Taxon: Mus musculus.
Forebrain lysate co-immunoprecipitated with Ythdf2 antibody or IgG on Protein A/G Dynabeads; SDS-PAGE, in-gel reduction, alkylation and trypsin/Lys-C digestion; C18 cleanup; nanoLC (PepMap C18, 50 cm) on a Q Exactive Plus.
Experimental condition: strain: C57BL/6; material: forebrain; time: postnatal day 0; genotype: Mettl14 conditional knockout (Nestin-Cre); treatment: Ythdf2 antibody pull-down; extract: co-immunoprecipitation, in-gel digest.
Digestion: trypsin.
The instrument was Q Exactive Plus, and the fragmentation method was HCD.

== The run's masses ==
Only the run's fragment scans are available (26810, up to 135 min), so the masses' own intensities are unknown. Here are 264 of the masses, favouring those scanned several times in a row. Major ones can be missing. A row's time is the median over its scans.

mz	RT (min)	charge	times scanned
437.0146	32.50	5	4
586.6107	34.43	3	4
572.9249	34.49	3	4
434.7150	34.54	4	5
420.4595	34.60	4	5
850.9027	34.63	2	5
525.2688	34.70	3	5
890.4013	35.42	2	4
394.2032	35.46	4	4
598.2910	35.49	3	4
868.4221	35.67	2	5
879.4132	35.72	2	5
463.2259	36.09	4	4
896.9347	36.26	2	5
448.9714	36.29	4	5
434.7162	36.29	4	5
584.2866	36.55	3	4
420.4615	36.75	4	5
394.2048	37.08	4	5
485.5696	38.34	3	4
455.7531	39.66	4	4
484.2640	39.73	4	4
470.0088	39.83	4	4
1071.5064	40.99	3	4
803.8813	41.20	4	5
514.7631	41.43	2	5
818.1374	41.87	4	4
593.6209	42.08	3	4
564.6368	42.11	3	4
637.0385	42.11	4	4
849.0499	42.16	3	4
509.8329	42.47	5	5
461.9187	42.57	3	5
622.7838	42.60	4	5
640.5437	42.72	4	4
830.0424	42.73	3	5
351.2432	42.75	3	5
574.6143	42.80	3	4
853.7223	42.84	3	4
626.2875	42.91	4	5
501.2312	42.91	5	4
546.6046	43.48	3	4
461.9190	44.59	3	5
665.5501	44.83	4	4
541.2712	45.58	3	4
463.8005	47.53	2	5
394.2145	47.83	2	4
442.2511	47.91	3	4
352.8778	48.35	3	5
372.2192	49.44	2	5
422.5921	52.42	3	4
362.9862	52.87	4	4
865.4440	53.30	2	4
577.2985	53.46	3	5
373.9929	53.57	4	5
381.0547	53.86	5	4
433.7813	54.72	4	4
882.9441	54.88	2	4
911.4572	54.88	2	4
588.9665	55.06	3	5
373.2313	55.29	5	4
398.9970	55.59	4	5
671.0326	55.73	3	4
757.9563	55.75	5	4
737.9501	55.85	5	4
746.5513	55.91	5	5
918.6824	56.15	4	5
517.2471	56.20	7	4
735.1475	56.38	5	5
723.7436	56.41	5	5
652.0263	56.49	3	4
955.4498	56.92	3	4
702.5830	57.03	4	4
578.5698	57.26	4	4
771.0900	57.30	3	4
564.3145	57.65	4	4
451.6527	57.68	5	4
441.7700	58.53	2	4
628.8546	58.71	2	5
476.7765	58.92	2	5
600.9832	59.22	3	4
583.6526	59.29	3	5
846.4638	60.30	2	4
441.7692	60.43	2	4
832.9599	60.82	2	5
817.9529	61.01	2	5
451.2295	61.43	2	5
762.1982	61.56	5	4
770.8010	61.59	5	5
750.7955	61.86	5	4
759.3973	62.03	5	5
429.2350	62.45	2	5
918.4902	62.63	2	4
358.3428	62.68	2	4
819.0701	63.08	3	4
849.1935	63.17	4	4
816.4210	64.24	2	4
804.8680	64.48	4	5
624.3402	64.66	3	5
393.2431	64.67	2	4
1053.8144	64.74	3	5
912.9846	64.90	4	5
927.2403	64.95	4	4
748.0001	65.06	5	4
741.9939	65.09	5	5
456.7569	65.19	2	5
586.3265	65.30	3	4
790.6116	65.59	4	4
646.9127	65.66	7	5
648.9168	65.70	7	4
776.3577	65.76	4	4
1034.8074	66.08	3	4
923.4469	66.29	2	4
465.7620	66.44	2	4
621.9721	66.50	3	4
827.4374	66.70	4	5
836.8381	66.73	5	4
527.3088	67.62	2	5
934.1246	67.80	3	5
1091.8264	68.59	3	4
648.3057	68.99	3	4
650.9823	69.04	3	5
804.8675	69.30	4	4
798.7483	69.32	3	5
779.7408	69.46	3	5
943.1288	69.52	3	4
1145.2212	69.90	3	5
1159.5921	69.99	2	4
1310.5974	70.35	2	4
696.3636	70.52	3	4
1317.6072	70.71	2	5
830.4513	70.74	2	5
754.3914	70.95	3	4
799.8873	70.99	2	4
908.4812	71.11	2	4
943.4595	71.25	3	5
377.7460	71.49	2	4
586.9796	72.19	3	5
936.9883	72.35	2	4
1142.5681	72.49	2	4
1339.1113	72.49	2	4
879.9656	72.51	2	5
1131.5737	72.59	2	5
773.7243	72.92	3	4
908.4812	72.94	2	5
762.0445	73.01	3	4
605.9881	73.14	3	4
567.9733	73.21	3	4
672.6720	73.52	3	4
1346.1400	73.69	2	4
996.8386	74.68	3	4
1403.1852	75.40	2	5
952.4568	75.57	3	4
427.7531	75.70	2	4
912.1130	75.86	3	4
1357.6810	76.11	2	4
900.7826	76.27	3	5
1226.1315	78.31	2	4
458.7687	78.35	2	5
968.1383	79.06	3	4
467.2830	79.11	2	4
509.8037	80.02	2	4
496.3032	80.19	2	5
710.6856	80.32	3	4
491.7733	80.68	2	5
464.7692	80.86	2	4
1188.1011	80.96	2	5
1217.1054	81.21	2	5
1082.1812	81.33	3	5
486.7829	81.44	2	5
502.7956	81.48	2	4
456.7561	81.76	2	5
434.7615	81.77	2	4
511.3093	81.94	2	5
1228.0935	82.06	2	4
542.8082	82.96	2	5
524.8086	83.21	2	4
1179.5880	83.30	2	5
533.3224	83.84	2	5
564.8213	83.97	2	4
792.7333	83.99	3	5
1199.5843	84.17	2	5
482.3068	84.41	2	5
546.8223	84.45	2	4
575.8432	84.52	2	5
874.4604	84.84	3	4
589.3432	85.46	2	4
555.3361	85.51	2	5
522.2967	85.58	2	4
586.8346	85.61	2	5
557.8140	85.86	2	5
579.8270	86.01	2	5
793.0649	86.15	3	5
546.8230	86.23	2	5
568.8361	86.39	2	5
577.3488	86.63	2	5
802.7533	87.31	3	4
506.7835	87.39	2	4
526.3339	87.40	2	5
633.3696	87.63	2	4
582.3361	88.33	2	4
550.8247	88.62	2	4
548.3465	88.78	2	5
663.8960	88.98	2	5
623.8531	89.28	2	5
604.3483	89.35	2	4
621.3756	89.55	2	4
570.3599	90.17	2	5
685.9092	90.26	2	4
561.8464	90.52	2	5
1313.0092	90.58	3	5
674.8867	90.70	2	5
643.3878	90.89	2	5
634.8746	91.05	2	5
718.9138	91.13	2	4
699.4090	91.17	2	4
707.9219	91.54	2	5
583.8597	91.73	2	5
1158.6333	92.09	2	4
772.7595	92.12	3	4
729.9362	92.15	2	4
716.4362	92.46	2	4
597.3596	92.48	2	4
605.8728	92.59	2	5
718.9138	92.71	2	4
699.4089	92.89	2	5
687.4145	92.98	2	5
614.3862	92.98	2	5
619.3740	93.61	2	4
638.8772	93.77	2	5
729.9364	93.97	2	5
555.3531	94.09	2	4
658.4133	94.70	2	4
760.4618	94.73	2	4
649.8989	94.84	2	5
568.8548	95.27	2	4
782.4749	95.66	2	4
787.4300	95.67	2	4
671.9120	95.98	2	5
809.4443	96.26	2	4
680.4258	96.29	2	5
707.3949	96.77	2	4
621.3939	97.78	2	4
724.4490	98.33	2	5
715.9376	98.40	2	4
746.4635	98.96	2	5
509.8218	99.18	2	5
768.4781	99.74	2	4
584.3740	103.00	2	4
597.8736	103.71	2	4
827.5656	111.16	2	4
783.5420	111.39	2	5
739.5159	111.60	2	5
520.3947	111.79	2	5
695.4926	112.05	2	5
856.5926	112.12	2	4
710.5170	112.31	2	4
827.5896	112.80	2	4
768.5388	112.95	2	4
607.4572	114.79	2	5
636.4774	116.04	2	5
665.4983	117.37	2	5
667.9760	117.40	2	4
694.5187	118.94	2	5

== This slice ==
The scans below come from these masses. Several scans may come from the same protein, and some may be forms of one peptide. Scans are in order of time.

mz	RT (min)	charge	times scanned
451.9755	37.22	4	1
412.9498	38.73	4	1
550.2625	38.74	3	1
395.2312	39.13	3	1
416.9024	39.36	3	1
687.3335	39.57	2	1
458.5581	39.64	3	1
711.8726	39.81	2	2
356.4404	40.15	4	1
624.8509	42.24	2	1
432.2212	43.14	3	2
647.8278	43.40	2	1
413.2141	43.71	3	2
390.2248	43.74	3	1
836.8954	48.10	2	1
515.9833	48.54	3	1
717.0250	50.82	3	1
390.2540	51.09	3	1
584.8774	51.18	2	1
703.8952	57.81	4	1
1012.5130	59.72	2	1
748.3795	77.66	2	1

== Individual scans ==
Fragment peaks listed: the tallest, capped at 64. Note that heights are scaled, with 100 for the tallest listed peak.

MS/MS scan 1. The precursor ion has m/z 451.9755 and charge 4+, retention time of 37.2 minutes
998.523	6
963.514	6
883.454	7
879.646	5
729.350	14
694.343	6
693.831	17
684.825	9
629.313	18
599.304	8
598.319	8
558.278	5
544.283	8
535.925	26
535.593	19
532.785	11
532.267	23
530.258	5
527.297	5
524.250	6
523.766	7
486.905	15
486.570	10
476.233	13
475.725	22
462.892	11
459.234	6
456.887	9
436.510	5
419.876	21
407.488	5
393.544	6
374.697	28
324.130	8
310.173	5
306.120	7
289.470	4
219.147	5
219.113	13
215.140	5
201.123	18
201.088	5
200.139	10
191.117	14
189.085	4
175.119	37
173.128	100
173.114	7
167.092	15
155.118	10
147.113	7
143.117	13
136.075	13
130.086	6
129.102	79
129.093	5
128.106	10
Shortlist: {"TVFAEH[Carbamidomethyl]ISDEC[Carbamidomethyl]KRR": 0.70}
Fragment annotation:
173.128 a(2)
175.119 y(1)
191.117 internal FA-CO
201.088 internal AE
201.123 b(2)
219.113 internal FA
306.120 internal EH[Carbamidomethyl]-H2O
310.173 y(4)(2+)
324.130 internal EH[Carbamidomethyl]
374.697 y(5)(2+)
419.876 y(9)(3+)
462.892 y(10)(3+)
475.725 y(7)(2+)
486.570 y(11)(3+)
486.905 y(11)(3+) 13C
523.766 y(8)-NH3(2+)
524.250 internal EH[Carbamidomethyl]IS
530.258 b(5)-H2O
532.267 y(8)(2+)
535.593 y(12)(3+)
535.925 y(12)(3+) 13C
629.313 y(9)(2+)
684.825 y(10)-H2O(2+)
693.831 y(10)(2+)
729.350 y(11)(2+)

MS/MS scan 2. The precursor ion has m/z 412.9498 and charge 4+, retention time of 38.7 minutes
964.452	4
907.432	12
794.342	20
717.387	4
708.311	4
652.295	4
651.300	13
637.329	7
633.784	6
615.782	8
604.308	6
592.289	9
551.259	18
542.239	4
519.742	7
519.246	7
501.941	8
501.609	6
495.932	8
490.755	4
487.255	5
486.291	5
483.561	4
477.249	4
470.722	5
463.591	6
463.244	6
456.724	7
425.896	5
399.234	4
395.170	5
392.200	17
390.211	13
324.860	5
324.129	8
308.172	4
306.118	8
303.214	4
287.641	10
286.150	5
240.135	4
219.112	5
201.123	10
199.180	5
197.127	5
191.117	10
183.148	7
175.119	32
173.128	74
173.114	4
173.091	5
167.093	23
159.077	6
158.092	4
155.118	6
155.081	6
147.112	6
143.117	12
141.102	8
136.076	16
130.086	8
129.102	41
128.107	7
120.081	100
Shortlist: {"TVFAEH[Carbamidomethyl]ISDEC[Carbamidomethyl]KR": 0.70}
Fragment annotation:
120.081 F immonium
158.092 y(1)-NH3
173.128 a(2)
175.119 y(1)
191.117 internal FA-CO
201.123 b(2)
219.112 internal FA
287.641 y(4)-H2O(2+)
303.214 y(2)
306.118 internal EH[Carbamidomethyl]-H2O
308.172 internal H[Carbamidomethyl]I
324.129 internal EH[Carbamidomethyl]
395.170 internal AEH[Carbamidomethyl]
463.244 y(3)
483.561 y(11)(3+)
542.239 internal FAEH[Carbamidomethyl]
551.259 y(8)(2+)
592.289 y(4)
615.782 y(9)(2+)
651.300 y(10)(2+)
794.342 y(6)
907.432 y(7)

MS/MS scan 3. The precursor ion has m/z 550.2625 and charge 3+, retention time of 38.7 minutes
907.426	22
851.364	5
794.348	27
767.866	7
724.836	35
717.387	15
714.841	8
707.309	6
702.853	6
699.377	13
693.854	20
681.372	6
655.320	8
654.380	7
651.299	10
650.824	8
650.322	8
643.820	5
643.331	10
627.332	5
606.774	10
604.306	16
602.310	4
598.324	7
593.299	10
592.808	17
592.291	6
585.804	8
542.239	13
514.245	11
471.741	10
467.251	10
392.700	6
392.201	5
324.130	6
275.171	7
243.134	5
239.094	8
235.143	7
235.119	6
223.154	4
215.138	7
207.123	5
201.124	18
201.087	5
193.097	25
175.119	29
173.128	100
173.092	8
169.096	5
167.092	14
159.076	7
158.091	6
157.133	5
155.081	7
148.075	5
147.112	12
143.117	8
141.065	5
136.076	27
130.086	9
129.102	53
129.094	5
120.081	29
Shortlist: {"TVFAEH[Carbamidomethyl]ISDEC[Carbamidomethyl]KR": 0.45, "TVFAE[Carbamidomethyl]HISDEC[Carbamidomethyl]KR": 0.30}
Same sequence; the site is what is uncertain.
Fragment annotation (best match):
120.081 F immonium
158.091 y(1)-NH3
173.128 a(2)
175.119 y(1)
201.124 b(2)
471.741 b(8)(2+)
542.239 internal FAEH[Carbamidomethyl]
592.291 y(4)
606.774 y(9)-H2O(2+)
651.299 y(10)(2+)
707.309 y(5)
724.836 y(11)(2+)
794.348 y(6)
907.426 y(7)

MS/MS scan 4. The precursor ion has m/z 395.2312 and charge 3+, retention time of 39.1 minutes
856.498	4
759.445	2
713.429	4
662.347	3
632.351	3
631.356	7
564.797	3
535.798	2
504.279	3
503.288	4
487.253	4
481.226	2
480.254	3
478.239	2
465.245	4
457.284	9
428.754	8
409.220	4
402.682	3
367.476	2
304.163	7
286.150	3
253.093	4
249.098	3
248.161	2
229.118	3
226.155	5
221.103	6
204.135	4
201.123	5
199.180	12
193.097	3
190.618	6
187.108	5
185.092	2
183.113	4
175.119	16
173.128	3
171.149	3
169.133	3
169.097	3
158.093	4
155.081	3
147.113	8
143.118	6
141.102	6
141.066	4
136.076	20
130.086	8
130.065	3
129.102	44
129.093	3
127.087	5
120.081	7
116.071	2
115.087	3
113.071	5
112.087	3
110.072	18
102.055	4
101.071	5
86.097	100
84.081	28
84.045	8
Shortlist: {"LDVPKQSIQR": 0.99}
Fragment annotation:
84.045 Q-NH3 immonium
84.081 K-NH3 immonium
86.097 L/I immonium
101.071 Q immonium
112.087 R-NH3 immonium
158.093 y(1)-NH3
175.119 y(1)
201.123 a(2)
229.118 b(2)
286.150 y(2)-NH3
428.754 y(7)(2+)
503.288 y(4)
535.798 y(9)(2+)
631.356 y(5)
759.445 y(6)
856.498 y(7)

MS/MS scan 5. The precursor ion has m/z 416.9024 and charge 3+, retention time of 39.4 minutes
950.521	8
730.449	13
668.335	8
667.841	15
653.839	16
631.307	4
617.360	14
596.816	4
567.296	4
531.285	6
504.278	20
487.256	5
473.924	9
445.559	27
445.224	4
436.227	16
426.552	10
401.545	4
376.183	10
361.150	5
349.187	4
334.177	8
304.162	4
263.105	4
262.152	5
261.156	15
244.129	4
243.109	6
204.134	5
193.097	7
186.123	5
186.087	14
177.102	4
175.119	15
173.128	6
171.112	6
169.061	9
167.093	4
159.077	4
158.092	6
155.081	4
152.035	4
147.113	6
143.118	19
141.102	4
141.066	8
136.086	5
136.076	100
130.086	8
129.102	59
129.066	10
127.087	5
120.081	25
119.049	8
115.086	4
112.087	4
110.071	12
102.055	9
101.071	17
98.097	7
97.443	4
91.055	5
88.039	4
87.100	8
Shortlist: {"IGQGYLIKD[Carbamidomethyl]GK": 0.70}
Fragment annotation:
101.071 Q immonium
129.102 y(1)-H2O
130.086 y(1)-NH3
136.076 Y immonium
143.118 a(2)
147.113 y(1)
171.112 b(2)
186.123 y(2)-H2O
204.134 y(2)
243.109 internal GQG
244.129 y(4)-NH3(2+)
334.177 internal GYL
376.183 y(3)
487.256 y(4)-NH3
504.278 y(4)
531.285 y(9)-NH3(2+)
617.360 y(5)
730.449 y(6)
950.521 y(8)

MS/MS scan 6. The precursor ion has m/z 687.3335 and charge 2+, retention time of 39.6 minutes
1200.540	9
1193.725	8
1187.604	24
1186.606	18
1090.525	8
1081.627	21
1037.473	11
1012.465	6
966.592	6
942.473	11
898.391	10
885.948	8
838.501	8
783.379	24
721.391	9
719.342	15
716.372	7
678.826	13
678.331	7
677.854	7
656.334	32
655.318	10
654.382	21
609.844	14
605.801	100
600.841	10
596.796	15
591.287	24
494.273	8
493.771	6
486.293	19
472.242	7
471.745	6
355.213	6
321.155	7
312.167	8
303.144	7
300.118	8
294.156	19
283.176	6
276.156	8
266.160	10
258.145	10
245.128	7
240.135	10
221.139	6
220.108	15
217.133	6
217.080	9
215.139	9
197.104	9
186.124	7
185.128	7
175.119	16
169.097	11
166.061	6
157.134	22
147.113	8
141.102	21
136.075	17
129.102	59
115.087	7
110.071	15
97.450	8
Shortlist: {"GVYRDQPYGRY": 0.90}
Fragment annotation:
129.102 a(2)
136.075 Y immonium
321.155 y(2)-NH3
591.287 b(5)
596.796 b(10)(2+)
655.318 y(5)
678.331 precursor-H2O(2+)
678.826 precursor-NH3(2+)
719.342 b(6)
783.379 y(6)
898.391 y(7)
1037.473 y(8)-NH3
1200.540 y(9)-NH3

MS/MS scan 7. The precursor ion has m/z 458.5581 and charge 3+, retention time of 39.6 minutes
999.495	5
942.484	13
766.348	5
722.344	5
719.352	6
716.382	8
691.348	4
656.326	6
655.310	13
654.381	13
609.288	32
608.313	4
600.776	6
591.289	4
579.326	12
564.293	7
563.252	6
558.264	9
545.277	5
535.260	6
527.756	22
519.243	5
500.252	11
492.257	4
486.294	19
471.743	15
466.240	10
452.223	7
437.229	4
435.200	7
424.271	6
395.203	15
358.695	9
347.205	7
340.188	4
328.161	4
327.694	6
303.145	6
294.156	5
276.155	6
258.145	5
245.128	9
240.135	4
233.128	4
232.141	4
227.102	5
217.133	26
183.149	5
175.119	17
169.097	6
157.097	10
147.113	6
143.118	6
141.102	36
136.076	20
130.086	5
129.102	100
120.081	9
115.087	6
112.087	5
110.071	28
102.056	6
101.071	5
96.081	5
Same neutral mass as scan 6, at another charge and at about the same time. Shared peaks include scan 6's b(5), b(6) and y(5).
Shortlist: {"GVYRDQPYGRY": 0.99}
Fragment annotation:
101.071 Q immonium
112.087 R-NH3 immonium
129.102 a(2)
136.076 Y immonium
157.097 b(2)
328.161 y(5)(2+)
395.203 y(3)
435.200 internal YRD
519.243 y(8)-NH3(2+)
527.756 y(8)(2+)
558.264 y(4)
591.289 b(5)
600.776 y(9)-NH3(2+)
609.288 y(9)(2+)
655.310 y(5)
691.348 a(6)
719.352 b(6)
766.348 y(6)-NH3

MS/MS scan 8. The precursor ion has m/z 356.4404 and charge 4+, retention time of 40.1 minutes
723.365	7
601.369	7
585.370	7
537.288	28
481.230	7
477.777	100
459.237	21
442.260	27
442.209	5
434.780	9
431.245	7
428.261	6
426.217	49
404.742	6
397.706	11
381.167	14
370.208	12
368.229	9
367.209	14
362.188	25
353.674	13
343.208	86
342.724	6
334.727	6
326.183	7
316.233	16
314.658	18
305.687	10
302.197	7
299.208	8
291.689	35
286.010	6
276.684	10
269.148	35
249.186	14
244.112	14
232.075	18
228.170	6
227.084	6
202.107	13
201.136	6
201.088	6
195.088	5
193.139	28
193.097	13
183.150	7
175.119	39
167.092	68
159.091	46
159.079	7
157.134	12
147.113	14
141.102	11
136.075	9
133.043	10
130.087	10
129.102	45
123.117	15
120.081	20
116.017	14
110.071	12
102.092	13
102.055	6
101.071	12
Shortlist: {"KVAC[Carbamidomethyl]IGAWH[Carbamidomethyl]PAR": 0.90}
Fragment annotation:
110.071 H immonium
133.043 C(cam) immonium
141.102 b(3)-H2O(2+)
159.091 W immonium
175.119 y(1)
228.170 b(2)
269.148 y(4)(2+)
299.208 b(3)
326.183 y(3)-NH3
343.208 y(3)
353.674 y(5)-NH3(2+)
362.188 y(5)(2+)
397.706 y(6)(2+)
426.217 y(7)(2+)
431.245 a(4)
442.209 b(4)-NH3
459.237 b(4)
537.288 y(4)
723.365 y(5)

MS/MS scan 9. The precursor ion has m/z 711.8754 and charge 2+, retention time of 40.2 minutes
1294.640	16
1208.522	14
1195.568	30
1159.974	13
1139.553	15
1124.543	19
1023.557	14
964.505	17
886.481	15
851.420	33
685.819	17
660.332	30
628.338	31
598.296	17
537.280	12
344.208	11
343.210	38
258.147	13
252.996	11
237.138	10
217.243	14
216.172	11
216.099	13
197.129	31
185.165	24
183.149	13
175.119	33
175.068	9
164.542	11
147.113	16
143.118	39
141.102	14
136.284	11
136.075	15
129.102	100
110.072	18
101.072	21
Same neutral mass as scan 8, in a different charge state and at about the same time. The peaks in common include scan 8's y(1), y(3) and y(4).
Shortlist: {"KVAC[Carbamidomethyl]IGAWH[Carbamidomethyl]PAR": 0.90}
Fragment annotation:
110.072 H immonium
175.119 y(1)
343.210 y(3)
537.280 y(4)
598.296 y(10)(2+)
851.420 y(7)
964.505 y(8)
1124.543 y(9)
1195.568 y(10)
1294.640 y(11)

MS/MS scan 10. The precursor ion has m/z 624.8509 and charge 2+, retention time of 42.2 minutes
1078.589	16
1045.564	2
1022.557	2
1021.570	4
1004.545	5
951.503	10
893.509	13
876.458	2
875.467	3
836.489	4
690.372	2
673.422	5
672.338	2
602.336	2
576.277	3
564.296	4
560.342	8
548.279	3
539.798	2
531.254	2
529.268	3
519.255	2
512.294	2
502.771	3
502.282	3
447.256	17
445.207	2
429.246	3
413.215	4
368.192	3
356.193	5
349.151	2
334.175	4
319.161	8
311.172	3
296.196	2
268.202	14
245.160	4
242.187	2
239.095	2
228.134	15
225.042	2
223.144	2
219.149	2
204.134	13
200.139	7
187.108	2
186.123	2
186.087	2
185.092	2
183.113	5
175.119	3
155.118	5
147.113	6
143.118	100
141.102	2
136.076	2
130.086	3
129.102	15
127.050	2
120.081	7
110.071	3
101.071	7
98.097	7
Shortlist: {"[Carbamidomethyl]-IGQGYLIKDGK": 0.85}
Fragment annotation:
101.071 Q immonium
129.102 y(1)-H2O
130.086 y(1)-NH3
136.076 Y immonium
143.118 a(1)
147.113 y(1)
186.087 internal GQ
186.123 y(2)-H2O
187.108 y(2)-NH3
200.139 a(2)
204.134 y(2)
228.134 b(2)
242.187 internal IK
319.161 y(3)
334.175 internal GYL
349.151 internal QGY
356.193 b(3)
413.215 b(4)
429.246 y(4)-H2O
447.256 y(4)
502.282 y(9)-H2O(2+)
502.771 y(9)-NH3(2+)
539.798 y(10)(2+)
548.279 a(5)
560.342 y(5)
576.277 b(5)
672.338 b(6)-NH3
673.422 y(6)
836.489 y(7)
893.509 y(8)
1004.545 y(9)-NH3
1021.570 y(9)
1045.564 b(9)
1078.589 y(10)

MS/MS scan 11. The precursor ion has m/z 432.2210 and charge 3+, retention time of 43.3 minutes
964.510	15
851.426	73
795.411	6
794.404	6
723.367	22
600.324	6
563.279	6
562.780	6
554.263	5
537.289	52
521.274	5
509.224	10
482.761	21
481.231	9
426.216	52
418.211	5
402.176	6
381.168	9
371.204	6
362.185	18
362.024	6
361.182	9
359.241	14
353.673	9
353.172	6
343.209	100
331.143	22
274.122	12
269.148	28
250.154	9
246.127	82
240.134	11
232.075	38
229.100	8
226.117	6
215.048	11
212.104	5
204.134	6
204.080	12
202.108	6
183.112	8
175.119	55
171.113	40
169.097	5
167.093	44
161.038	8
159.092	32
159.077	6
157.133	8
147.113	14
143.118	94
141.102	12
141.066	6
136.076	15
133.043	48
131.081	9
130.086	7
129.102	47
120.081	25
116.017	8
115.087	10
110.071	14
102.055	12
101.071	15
Against scan 8, this peptide measures about 128.09 Da lighter. Shared peaks include scan 8's y(1), y(3), y(4), y(4)(2+), y(5), y(5)(2+) and y(7)(2+). Shifted by that mass: scan 8's b(3) to 171.113 (b(2) here), b(4) to 331.143 (b(3) here).
Shortlist: {"VAC[Carbamidomethyl]IGAWH[Carbamidomethyl]PAR": 0.90}
Fragment annotation:
110.071 H immonium
133.043 C(cam) immonium
141.102 internal PA-CO
143.118 a(2)
159.092 W immonium
169.097 internal PA
171.113 b(2)
175.119 y(1)
204.080 internal AC[Carbamidomethyl]-CO
232.075 internal AC[Carbamidomethyl]
246.127 internal C[Carbamidomethyl]I-CO
269.148 y(4)(2+)
274.122 internal C[Carbamidomethyl]I
331.143 b(3)
343.209 y(3)
353.172 internal WH[Carbamidomethyl]-CO
353.673 y(5)-NH3(2+)
362.185 y(5)(2+)
381.168 internal WH[Carbamidomethyl]
426.216 y(7)(2+)
482.761 y(8)(2+)
509.224 internal GAWH[Carbamidomethyl]
537.289 y(4)
554.263 y(9)-NH3(2+)
723.367 y(5)
794.404 y(6)
795.411 y(6) 13C
851.426 y(7)
964.510 y(8)

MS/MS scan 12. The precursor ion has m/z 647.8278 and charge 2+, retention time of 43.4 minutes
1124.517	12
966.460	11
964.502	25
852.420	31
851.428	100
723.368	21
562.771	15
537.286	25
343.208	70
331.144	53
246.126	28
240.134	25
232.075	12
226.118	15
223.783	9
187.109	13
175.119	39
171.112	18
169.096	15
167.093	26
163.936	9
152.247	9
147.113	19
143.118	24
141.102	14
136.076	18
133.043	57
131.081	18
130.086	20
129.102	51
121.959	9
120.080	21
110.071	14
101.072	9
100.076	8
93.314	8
The same neutral mass as scan 11, in a different charge state and at about the same time. The peaks in common include that scan's b(2), b(3), y(1), y(3), y(4), y(5), y(7) and y(8).
Shortlist: {"VAC[Carbamidomethyl]IGAWH[Carbamidomethyl]PAR": 0.90}
Fragment annotation:
110.071 H immonium
133.043 C(cam) immonium
141.102 internal PA-CO
143.118 a(2)
169.096 internal PA
171.112 b(2)
175.119 y(1)
232.075 internal AC[Carbamidomethyl]
331.144 b(3)
343.208 y(3)
537.286 y(4)
562.771 y(9)(2+)
723.368 y(5)
851.428 y(7)
964.502 y(8)

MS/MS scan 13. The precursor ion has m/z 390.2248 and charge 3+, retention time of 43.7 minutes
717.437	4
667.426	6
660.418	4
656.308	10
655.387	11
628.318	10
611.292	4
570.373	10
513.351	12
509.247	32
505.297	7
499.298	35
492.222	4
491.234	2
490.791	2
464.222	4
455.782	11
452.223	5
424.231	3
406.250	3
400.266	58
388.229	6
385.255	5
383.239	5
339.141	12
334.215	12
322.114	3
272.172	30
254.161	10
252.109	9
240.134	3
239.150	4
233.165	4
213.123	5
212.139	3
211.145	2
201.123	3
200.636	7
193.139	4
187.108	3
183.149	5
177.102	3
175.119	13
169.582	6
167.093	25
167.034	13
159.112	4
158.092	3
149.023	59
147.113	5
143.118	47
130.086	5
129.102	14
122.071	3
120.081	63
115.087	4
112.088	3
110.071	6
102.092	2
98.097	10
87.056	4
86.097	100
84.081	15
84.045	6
Shortlist: {"H[Carbamidomethyl]GSLGFLPRK": 0.40, "[Carbamidomethyl]-HGSLGFLPRK": 0.30}
Same sequence; the site is what is uncertain.
Fragment annotation (best match):
84.081 K-NH3 immonium
86.097 L/I immonium
110.071 H immonium
112.088 R-NH3 immonium
120.081 F immonium
129.102 y(1)-H2O
130.086 y(1)-NH3
147.113 y(1)
167.093 a(1)
183.149 internal LP-CO
200.636 y(3)(2+)
201.123 internal SL
211.145 internal LP
252.109 b(2)
254.161 internal PR
339.141 b(3)
383.239 y(3)-NH3
400.266 y(3)
424.231 a(4)
452.223 b(4)
491.234 b(5)-H2O
509.247 b(5)
513.351 y(4)
628.318 a(6)
656.308 b(6)
660.418 y(5)
717.437 y(6)

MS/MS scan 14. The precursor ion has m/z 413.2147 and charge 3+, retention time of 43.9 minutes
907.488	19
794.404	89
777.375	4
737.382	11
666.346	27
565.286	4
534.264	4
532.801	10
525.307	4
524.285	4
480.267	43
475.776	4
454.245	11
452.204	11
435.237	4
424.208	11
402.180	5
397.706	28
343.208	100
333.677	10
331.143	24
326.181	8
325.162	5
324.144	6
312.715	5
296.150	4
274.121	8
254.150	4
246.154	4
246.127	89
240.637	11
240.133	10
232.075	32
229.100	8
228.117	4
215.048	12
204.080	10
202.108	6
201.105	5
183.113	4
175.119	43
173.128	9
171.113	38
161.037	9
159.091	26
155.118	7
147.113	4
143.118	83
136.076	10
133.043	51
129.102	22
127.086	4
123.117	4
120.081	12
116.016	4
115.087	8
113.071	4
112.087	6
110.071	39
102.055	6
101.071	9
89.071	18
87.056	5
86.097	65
Against scan 12, this peptide measures about 57.02 Da lighter. Recurring here: that scan's b(2), b(3), y(1) and y(3). Moved by the same mass, divided by the ion's charge: that scan's y(4) to 480.267, y(5) to 666.346, y(7) to 794.404, y(8) to 907.488, y(9)(2+) to 534.264.
Shortlist: {"VAC[Carbamidomethyl]IGAWHPAR": 0.99}
Fragment annotation:
86.097 L/I immonium
110.071 H immonium
112.087 R-NH3 immonium
133.043 C(cam) immonium
143.118 a(2)
159.091 W immonium
171.113 b(2)
175.119 y(1)
204.080 internal AC[Carbamidomethyl]-CO
232.075 internal AC[Carbamidomethyl]
240.637 y(4)(2+)
246.127 internal C[Carbamidomethyl]I-CO
246.154 y(2)
274.121 internal C[Carbamidomethyl]I
296.150 internal WH-CO
324.144 internal WH
325.162 y(5)-NH3(2+)
326.181 y(3)-NH3
331.143 b(3)
333.677 y(5)(2+)
343.208 y(3)
397.706 y(7)(2+)
402.180 internal AC[Carbamidomethyl]IG
452.204 internal GAWH
454.245 y(8)(2+)
480.267 y(4)
534.264 y(9)(2+)
666.346 y(5)
737.382 y(6)
777.375 y(7)-NH3
794.404 y(7)
907.488 y(8)

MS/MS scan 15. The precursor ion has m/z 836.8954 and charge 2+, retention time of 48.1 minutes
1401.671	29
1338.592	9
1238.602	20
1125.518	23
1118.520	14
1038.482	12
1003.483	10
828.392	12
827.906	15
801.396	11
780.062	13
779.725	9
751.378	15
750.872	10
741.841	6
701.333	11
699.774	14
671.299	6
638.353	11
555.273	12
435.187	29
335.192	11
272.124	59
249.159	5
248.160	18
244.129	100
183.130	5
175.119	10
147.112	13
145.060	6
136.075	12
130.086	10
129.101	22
Shortlist: {"[Carbamidomethyl]-DVYLSPRDDGYSTK": 0.70, "D[Carbamidomethyl]VYLSPRDDGYSTK": 0.20}
Same sequence; the site is what is uncertain.
Fragment annotation (best match):
129.101 y(1)-H2O
130.086 y(1)-NH3
136.075 Y immonium
145.060 a(1)
147.112 y(1)
244.129 a(2)
248.160 y(2)
272.124 b(2)
335.192 y(3)
435.187 b(3)
555.273 y(5)
701.333 y(12)(2+)
750.872 y(13)(2+)
751.378 y(13)(2+) 13C
1003.483 b(8)
1038.482 y(9)
1118.520 b(9)
1125.518 y(10)
1238.602 y(11)
1338.592 b(11)
1401.671 y(12)

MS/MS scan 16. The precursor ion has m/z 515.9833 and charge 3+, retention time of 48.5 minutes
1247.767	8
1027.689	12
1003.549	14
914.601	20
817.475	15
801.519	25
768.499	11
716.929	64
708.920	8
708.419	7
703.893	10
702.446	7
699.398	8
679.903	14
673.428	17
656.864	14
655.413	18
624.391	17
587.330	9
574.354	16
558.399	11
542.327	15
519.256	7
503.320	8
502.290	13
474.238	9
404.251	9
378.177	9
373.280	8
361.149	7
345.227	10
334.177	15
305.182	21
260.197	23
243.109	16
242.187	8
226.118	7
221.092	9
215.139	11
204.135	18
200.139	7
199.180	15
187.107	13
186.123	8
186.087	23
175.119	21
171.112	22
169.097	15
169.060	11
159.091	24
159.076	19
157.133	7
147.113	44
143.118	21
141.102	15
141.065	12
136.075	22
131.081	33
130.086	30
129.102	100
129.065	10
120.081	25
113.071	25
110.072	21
Shortlist: {"IGQGYLIKDGKLIK": 0.99}
Fragment annotation:
129.102 y(1)-H2O
130.086 y(1)-NH3
136.075 Y immonium
143.118 a(2)
147.113 y(1)
171.112 b(2)
242.187 y(2)-H2O
243.109 internal GQG
260.197 y(2)
334.177 internal GYL
373.280 y(3)
519.256 b(5)
558.399 y(5)
587.330 b(11)(2+)
624.391 y(11)(2+)
655.413 y(6)-H2O
673.428 y(6)
679.903 y(12)-NH3(2+)
708.419 y(13)-NH3(2+)
708.920 y(13)-NH3(2+) 13C
716.929 y(13)(2+)
801.519 y(7)
914.601 y(8)
1027.689 y(9)
1247.767 y(11)

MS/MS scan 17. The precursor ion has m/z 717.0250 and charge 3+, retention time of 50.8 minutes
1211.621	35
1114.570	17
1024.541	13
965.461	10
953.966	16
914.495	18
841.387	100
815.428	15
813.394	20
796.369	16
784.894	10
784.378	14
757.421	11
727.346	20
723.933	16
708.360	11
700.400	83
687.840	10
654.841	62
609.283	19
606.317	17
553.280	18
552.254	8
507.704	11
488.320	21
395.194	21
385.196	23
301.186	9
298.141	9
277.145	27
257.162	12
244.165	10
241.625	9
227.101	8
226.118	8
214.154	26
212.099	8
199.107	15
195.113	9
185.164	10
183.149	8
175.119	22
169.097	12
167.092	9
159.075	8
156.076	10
Shortlist: {"[Carbamidomethyl]-RGNPASSNPPAEVDPDTVLR": 0.70}
Fragment annotation:
159.075 internal AS
169.097 internal PA
175.119 y(1)
195.113 internal PP
241.625 b(4)(2+)
277.145 b(5)(2+)
298.141 internal PAE
385.196 b(3)
395.194 internal PPAE
488.320 y(4)
553.280 b(5)
606.317 y(11)(2+)
609.283 b(12)-H2O(2+)
654.841 y(12)(2+)
700.400 y(6)
727.346 b(7)
813.394 a(8)
815.428 y(7)
841.387 b(8)
914.495 y(8)
1114.570 y(10)
1211.621 y(11)

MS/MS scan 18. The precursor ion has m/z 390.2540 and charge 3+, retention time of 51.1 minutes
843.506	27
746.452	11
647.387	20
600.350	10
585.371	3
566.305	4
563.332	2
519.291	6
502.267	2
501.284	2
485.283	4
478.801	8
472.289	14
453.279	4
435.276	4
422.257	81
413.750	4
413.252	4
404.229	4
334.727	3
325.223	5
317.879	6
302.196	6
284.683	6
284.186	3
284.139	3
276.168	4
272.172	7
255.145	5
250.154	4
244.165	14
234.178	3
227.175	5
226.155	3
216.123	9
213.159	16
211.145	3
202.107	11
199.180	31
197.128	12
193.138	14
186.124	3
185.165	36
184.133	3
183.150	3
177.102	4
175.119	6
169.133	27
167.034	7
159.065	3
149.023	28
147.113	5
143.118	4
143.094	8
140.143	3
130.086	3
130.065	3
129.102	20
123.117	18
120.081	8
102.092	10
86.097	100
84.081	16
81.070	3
Shortlist: {"VLIPVKQFPK": 0.99}
Fragment annotation:
84.081 K-NH3 immonium
86.097 L/I immonium
120.081 F immonium
129.102 y(1)-H2O
130.086 y(1)-NH3
147.113 y(1)
169.133 internal PV-CO
183.150 internal IP-CO
185.165 a(2)
197.128 internal PV
199.180 internal LI-CO
211.145 internal IP
213.159 b(2)
226.155 y(2)-H2O
227.175 internal LI
244.165 y(2)
325.223 internal PVK
404.229 internal KQF
422.257 y(7)(2+)
453.279 internal PVKQ
478.801 y(8)(2+)
501.284 y(4)-H2O
502.267 y(4)-NH3
519.291 y(4)
600.350 internal PVKQF
647.387 y(5)
746.452 y(6)
843.506 y(7)

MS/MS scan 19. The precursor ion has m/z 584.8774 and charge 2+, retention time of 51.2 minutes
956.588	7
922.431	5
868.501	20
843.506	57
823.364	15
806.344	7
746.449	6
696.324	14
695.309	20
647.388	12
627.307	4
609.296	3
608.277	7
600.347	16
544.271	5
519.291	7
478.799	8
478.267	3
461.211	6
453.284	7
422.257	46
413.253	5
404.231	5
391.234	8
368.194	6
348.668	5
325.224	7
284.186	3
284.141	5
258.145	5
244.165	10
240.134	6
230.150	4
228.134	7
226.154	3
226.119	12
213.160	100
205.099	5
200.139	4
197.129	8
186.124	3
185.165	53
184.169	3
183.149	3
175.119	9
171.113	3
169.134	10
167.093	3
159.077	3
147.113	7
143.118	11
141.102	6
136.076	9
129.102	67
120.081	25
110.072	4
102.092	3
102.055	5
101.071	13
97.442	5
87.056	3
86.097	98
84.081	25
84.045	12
Same neutral mass as scan 18, in a different charge state and at about the same time. The peaks in common include scan 18's y(1), y(2), y(4), y(5), y(6), y(7), y(7)(2+) and y(8)(2+).
Shortlist: {"VLIPVKQFPK": 0.99}
Fragment annotation:
84.045 Q-NH3 immonium
84.081 K-NH3 immonium
86.097 L/I immonium
101.071 Q immonium
120.081 F immonium
129.102 y(1)-H2O
147.113 y(1)
169.134 internal PV-CO
185.165 a(2)
197.129 internal PV
213.160 b(2)
226.154 y(2)-H2O
244.165 y(2)
325.224 internal PVK
391.234 y(3)
404.231 internal KQF
422.257 y(7)(2+)
453.284 internal PVKQ
478.799 y(8)(2+)
519.291 y(4)
600.347 internal PVKQF
647.388 y(5)
746.449 y(6)
843.506 y(7)
956.588 y(8)

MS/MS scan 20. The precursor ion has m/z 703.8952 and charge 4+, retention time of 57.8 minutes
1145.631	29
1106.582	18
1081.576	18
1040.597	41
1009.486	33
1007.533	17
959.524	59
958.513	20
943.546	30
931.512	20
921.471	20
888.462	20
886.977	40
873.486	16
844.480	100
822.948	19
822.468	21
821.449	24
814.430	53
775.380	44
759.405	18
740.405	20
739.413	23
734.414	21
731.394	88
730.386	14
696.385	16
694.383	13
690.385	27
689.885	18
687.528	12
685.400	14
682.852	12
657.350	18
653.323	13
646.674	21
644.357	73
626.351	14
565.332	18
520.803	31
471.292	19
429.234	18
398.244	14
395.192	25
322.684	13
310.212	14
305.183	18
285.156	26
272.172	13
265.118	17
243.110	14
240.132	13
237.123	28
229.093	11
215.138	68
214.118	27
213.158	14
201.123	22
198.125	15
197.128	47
Shortlist: {"TLVNKEEPPKELPPAEPVLSPLEGTK": 0.90}
Fragment annotation:
197.128 b(2)-H2O
201.123 internal LS
213.158 internal LV
214.118 internal VN
215.138 b(2)
305.183 y(3)
310.212 internal PVL
322.684 y(6)(2+)
395.192 internal PPAE
520.803 y(10)(2+)
565.332 internal PPKEL
626.351 y(6)-H2O
644.357 y(6)
689.885 b(12)(2+)
690.385 b(12)(2+) 13C
731.394 y(7)
814.430 b(7)
844.480 y(8)
886.977 b(16)(2+)
943.546 y(9)
1040.597 y(10)

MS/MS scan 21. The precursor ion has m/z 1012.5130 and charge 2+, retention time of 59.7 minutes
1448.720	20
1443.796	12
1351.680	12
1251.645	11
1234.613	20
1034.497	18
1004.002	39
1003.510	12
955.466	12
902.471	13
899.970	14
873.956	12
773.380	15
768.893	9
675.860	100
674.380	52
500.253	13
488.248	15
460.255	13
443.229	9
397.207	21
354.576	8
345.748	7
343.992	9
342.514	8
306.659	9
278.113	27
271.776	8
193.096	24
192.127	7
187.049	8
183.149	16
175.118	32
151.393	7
Shortlist: {"[Carbamidomethyl]-YGPIADVSIVYDQQSRR": 0.40}
Fragment annotation:
175.118 y(1)
193.096 a(1)
278.113 b(2)
397.207 internal PIAD
460.255 a(4)
488.248 b(4)
500.253 internal QQSR
675.860 y(11)(2+)
768.893 y(13)(2+)
773.380 b(7)
873.956 y(15)(2+)
902.471 y(16)(2+)
1003.510 precursor-H2O(2+)
1004.002 precursor-NH3(2+)
1034.497 y(8)-NH3
1234.613 y(10)-NH3
1251.645 y(10)
1448.720 y(12)-NH3

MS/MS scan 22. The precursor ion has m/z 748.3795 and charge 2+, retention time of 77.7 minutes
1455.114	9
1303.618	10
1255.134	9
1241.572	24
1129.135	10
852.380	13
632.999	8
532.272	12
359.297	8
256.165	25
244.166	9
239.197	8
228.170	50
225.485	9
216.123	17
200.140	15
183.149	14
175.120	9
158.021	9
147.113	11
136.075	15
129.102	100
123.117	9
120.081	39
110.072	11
Shortlist: unassigned

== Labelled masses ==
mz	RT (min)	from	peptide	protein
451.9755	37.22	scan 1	TVFAEH[Carbamidomethyl]ISDEC[Carbamidomethyl]KRR (uncertain)	Rpl3, if the peptide is right
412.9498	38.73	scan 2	TVFAEH[Carbamidomethyl]ISDEC[Carbamidomethyl]KR (uncertain)	Rpl3, if the peptide is right
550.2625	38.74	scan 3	TVFAEH[Carbamidomethyl]ISDEC[Carbamidomethyl]KR (only a guess)	Rpl3, if the peptide is right
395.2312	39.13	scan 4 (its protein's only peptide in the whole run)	LDVPKQSIQR	Arpc1a (rests on one peptide)
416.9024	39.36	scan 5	IGQGYLIKD[Carbamidomethyl]GK (uncertain)	Rpl3, if the peptide is right
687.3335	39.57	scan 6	GVYRDQPYGRY	Khdrbs3
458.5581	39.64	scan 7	GVYRDQPYGRY	Khdrbs3
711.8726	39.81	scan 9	KVAC[Carbamidomethyl]IGAWH[Carbamidomethyl]PAR	Rpl3 (or a close relative)
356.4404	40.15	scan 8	KVAC[Carbamidomethyl]IGAWH[Carbamidomethyl]PAR	Rpl3 (or a close relative)
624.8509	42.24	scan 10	[Carbamidomethyl]-IGQGYLIKDGK	Rpl3
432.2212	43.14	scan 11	VAC[Carbamidomethyl]IGAWH[Carbamidomethyl]PAR	Rpl3 (or a close relative)
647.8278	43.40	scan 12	VAC[Carbamidomethyl]IGAWH[Carbamidomethyl]PAR	Rpl3 (or a close relative)
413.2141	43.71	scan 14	VAC[Carbamidomethyl]IGAWHPAR	Rpl3 (or a close relative)
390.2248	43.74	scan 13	H[Carbamidomethyl]GSLGFLPRK (only a guess)	Rpl3, if the peptide is right
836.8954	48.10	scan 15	[Carbamidomethyl]-DVYLSPRDDGYSTK (site uncertain)	Rbmx (or a close relative)
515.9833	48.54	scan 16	IGQGYLIKDGKLIK	Rpl3
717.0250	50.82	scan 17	[Carbamidomethyl]-RGNPASSNPPAEVDPDTVLR (uncertain)	Poldip3, if the peptide is right
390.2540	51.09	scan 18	VLIPVKQFPK	Khdrbs3
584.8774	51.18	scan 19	VLIPVKQFPK	Khdrbs3
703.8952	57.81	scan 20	TLVNKEEPPKELPPAEPVLSPLEGTK	Poldip3
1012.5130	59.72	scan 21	[Carbamidomethyl]-YGPIADVSIVYDQQSRR (only a guess)	Tra2b, if the peptide is right
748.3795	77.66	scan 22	no label	-

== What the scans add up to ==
- Scans 6, 7, 18 and 19: 2 peptides of KH domain-containing, RNA-binding, signal transduction-associated protein 3 (Khdrbs3, Q9R226). These scans cover residues 60-69 and 336-346 of its 346 residues.
- Scans 8, 9, 10, 11, 12, 14 and 16: 4 peptides of Large ribosomal subunit protein uL3 (Rpl3, P27659). These scans cover residues 250-261 and 287-300 of its 403 residues. 2 of the peptides could also come from a close relative. Scans 1, 2, 3, 5 and 13 may belong here too.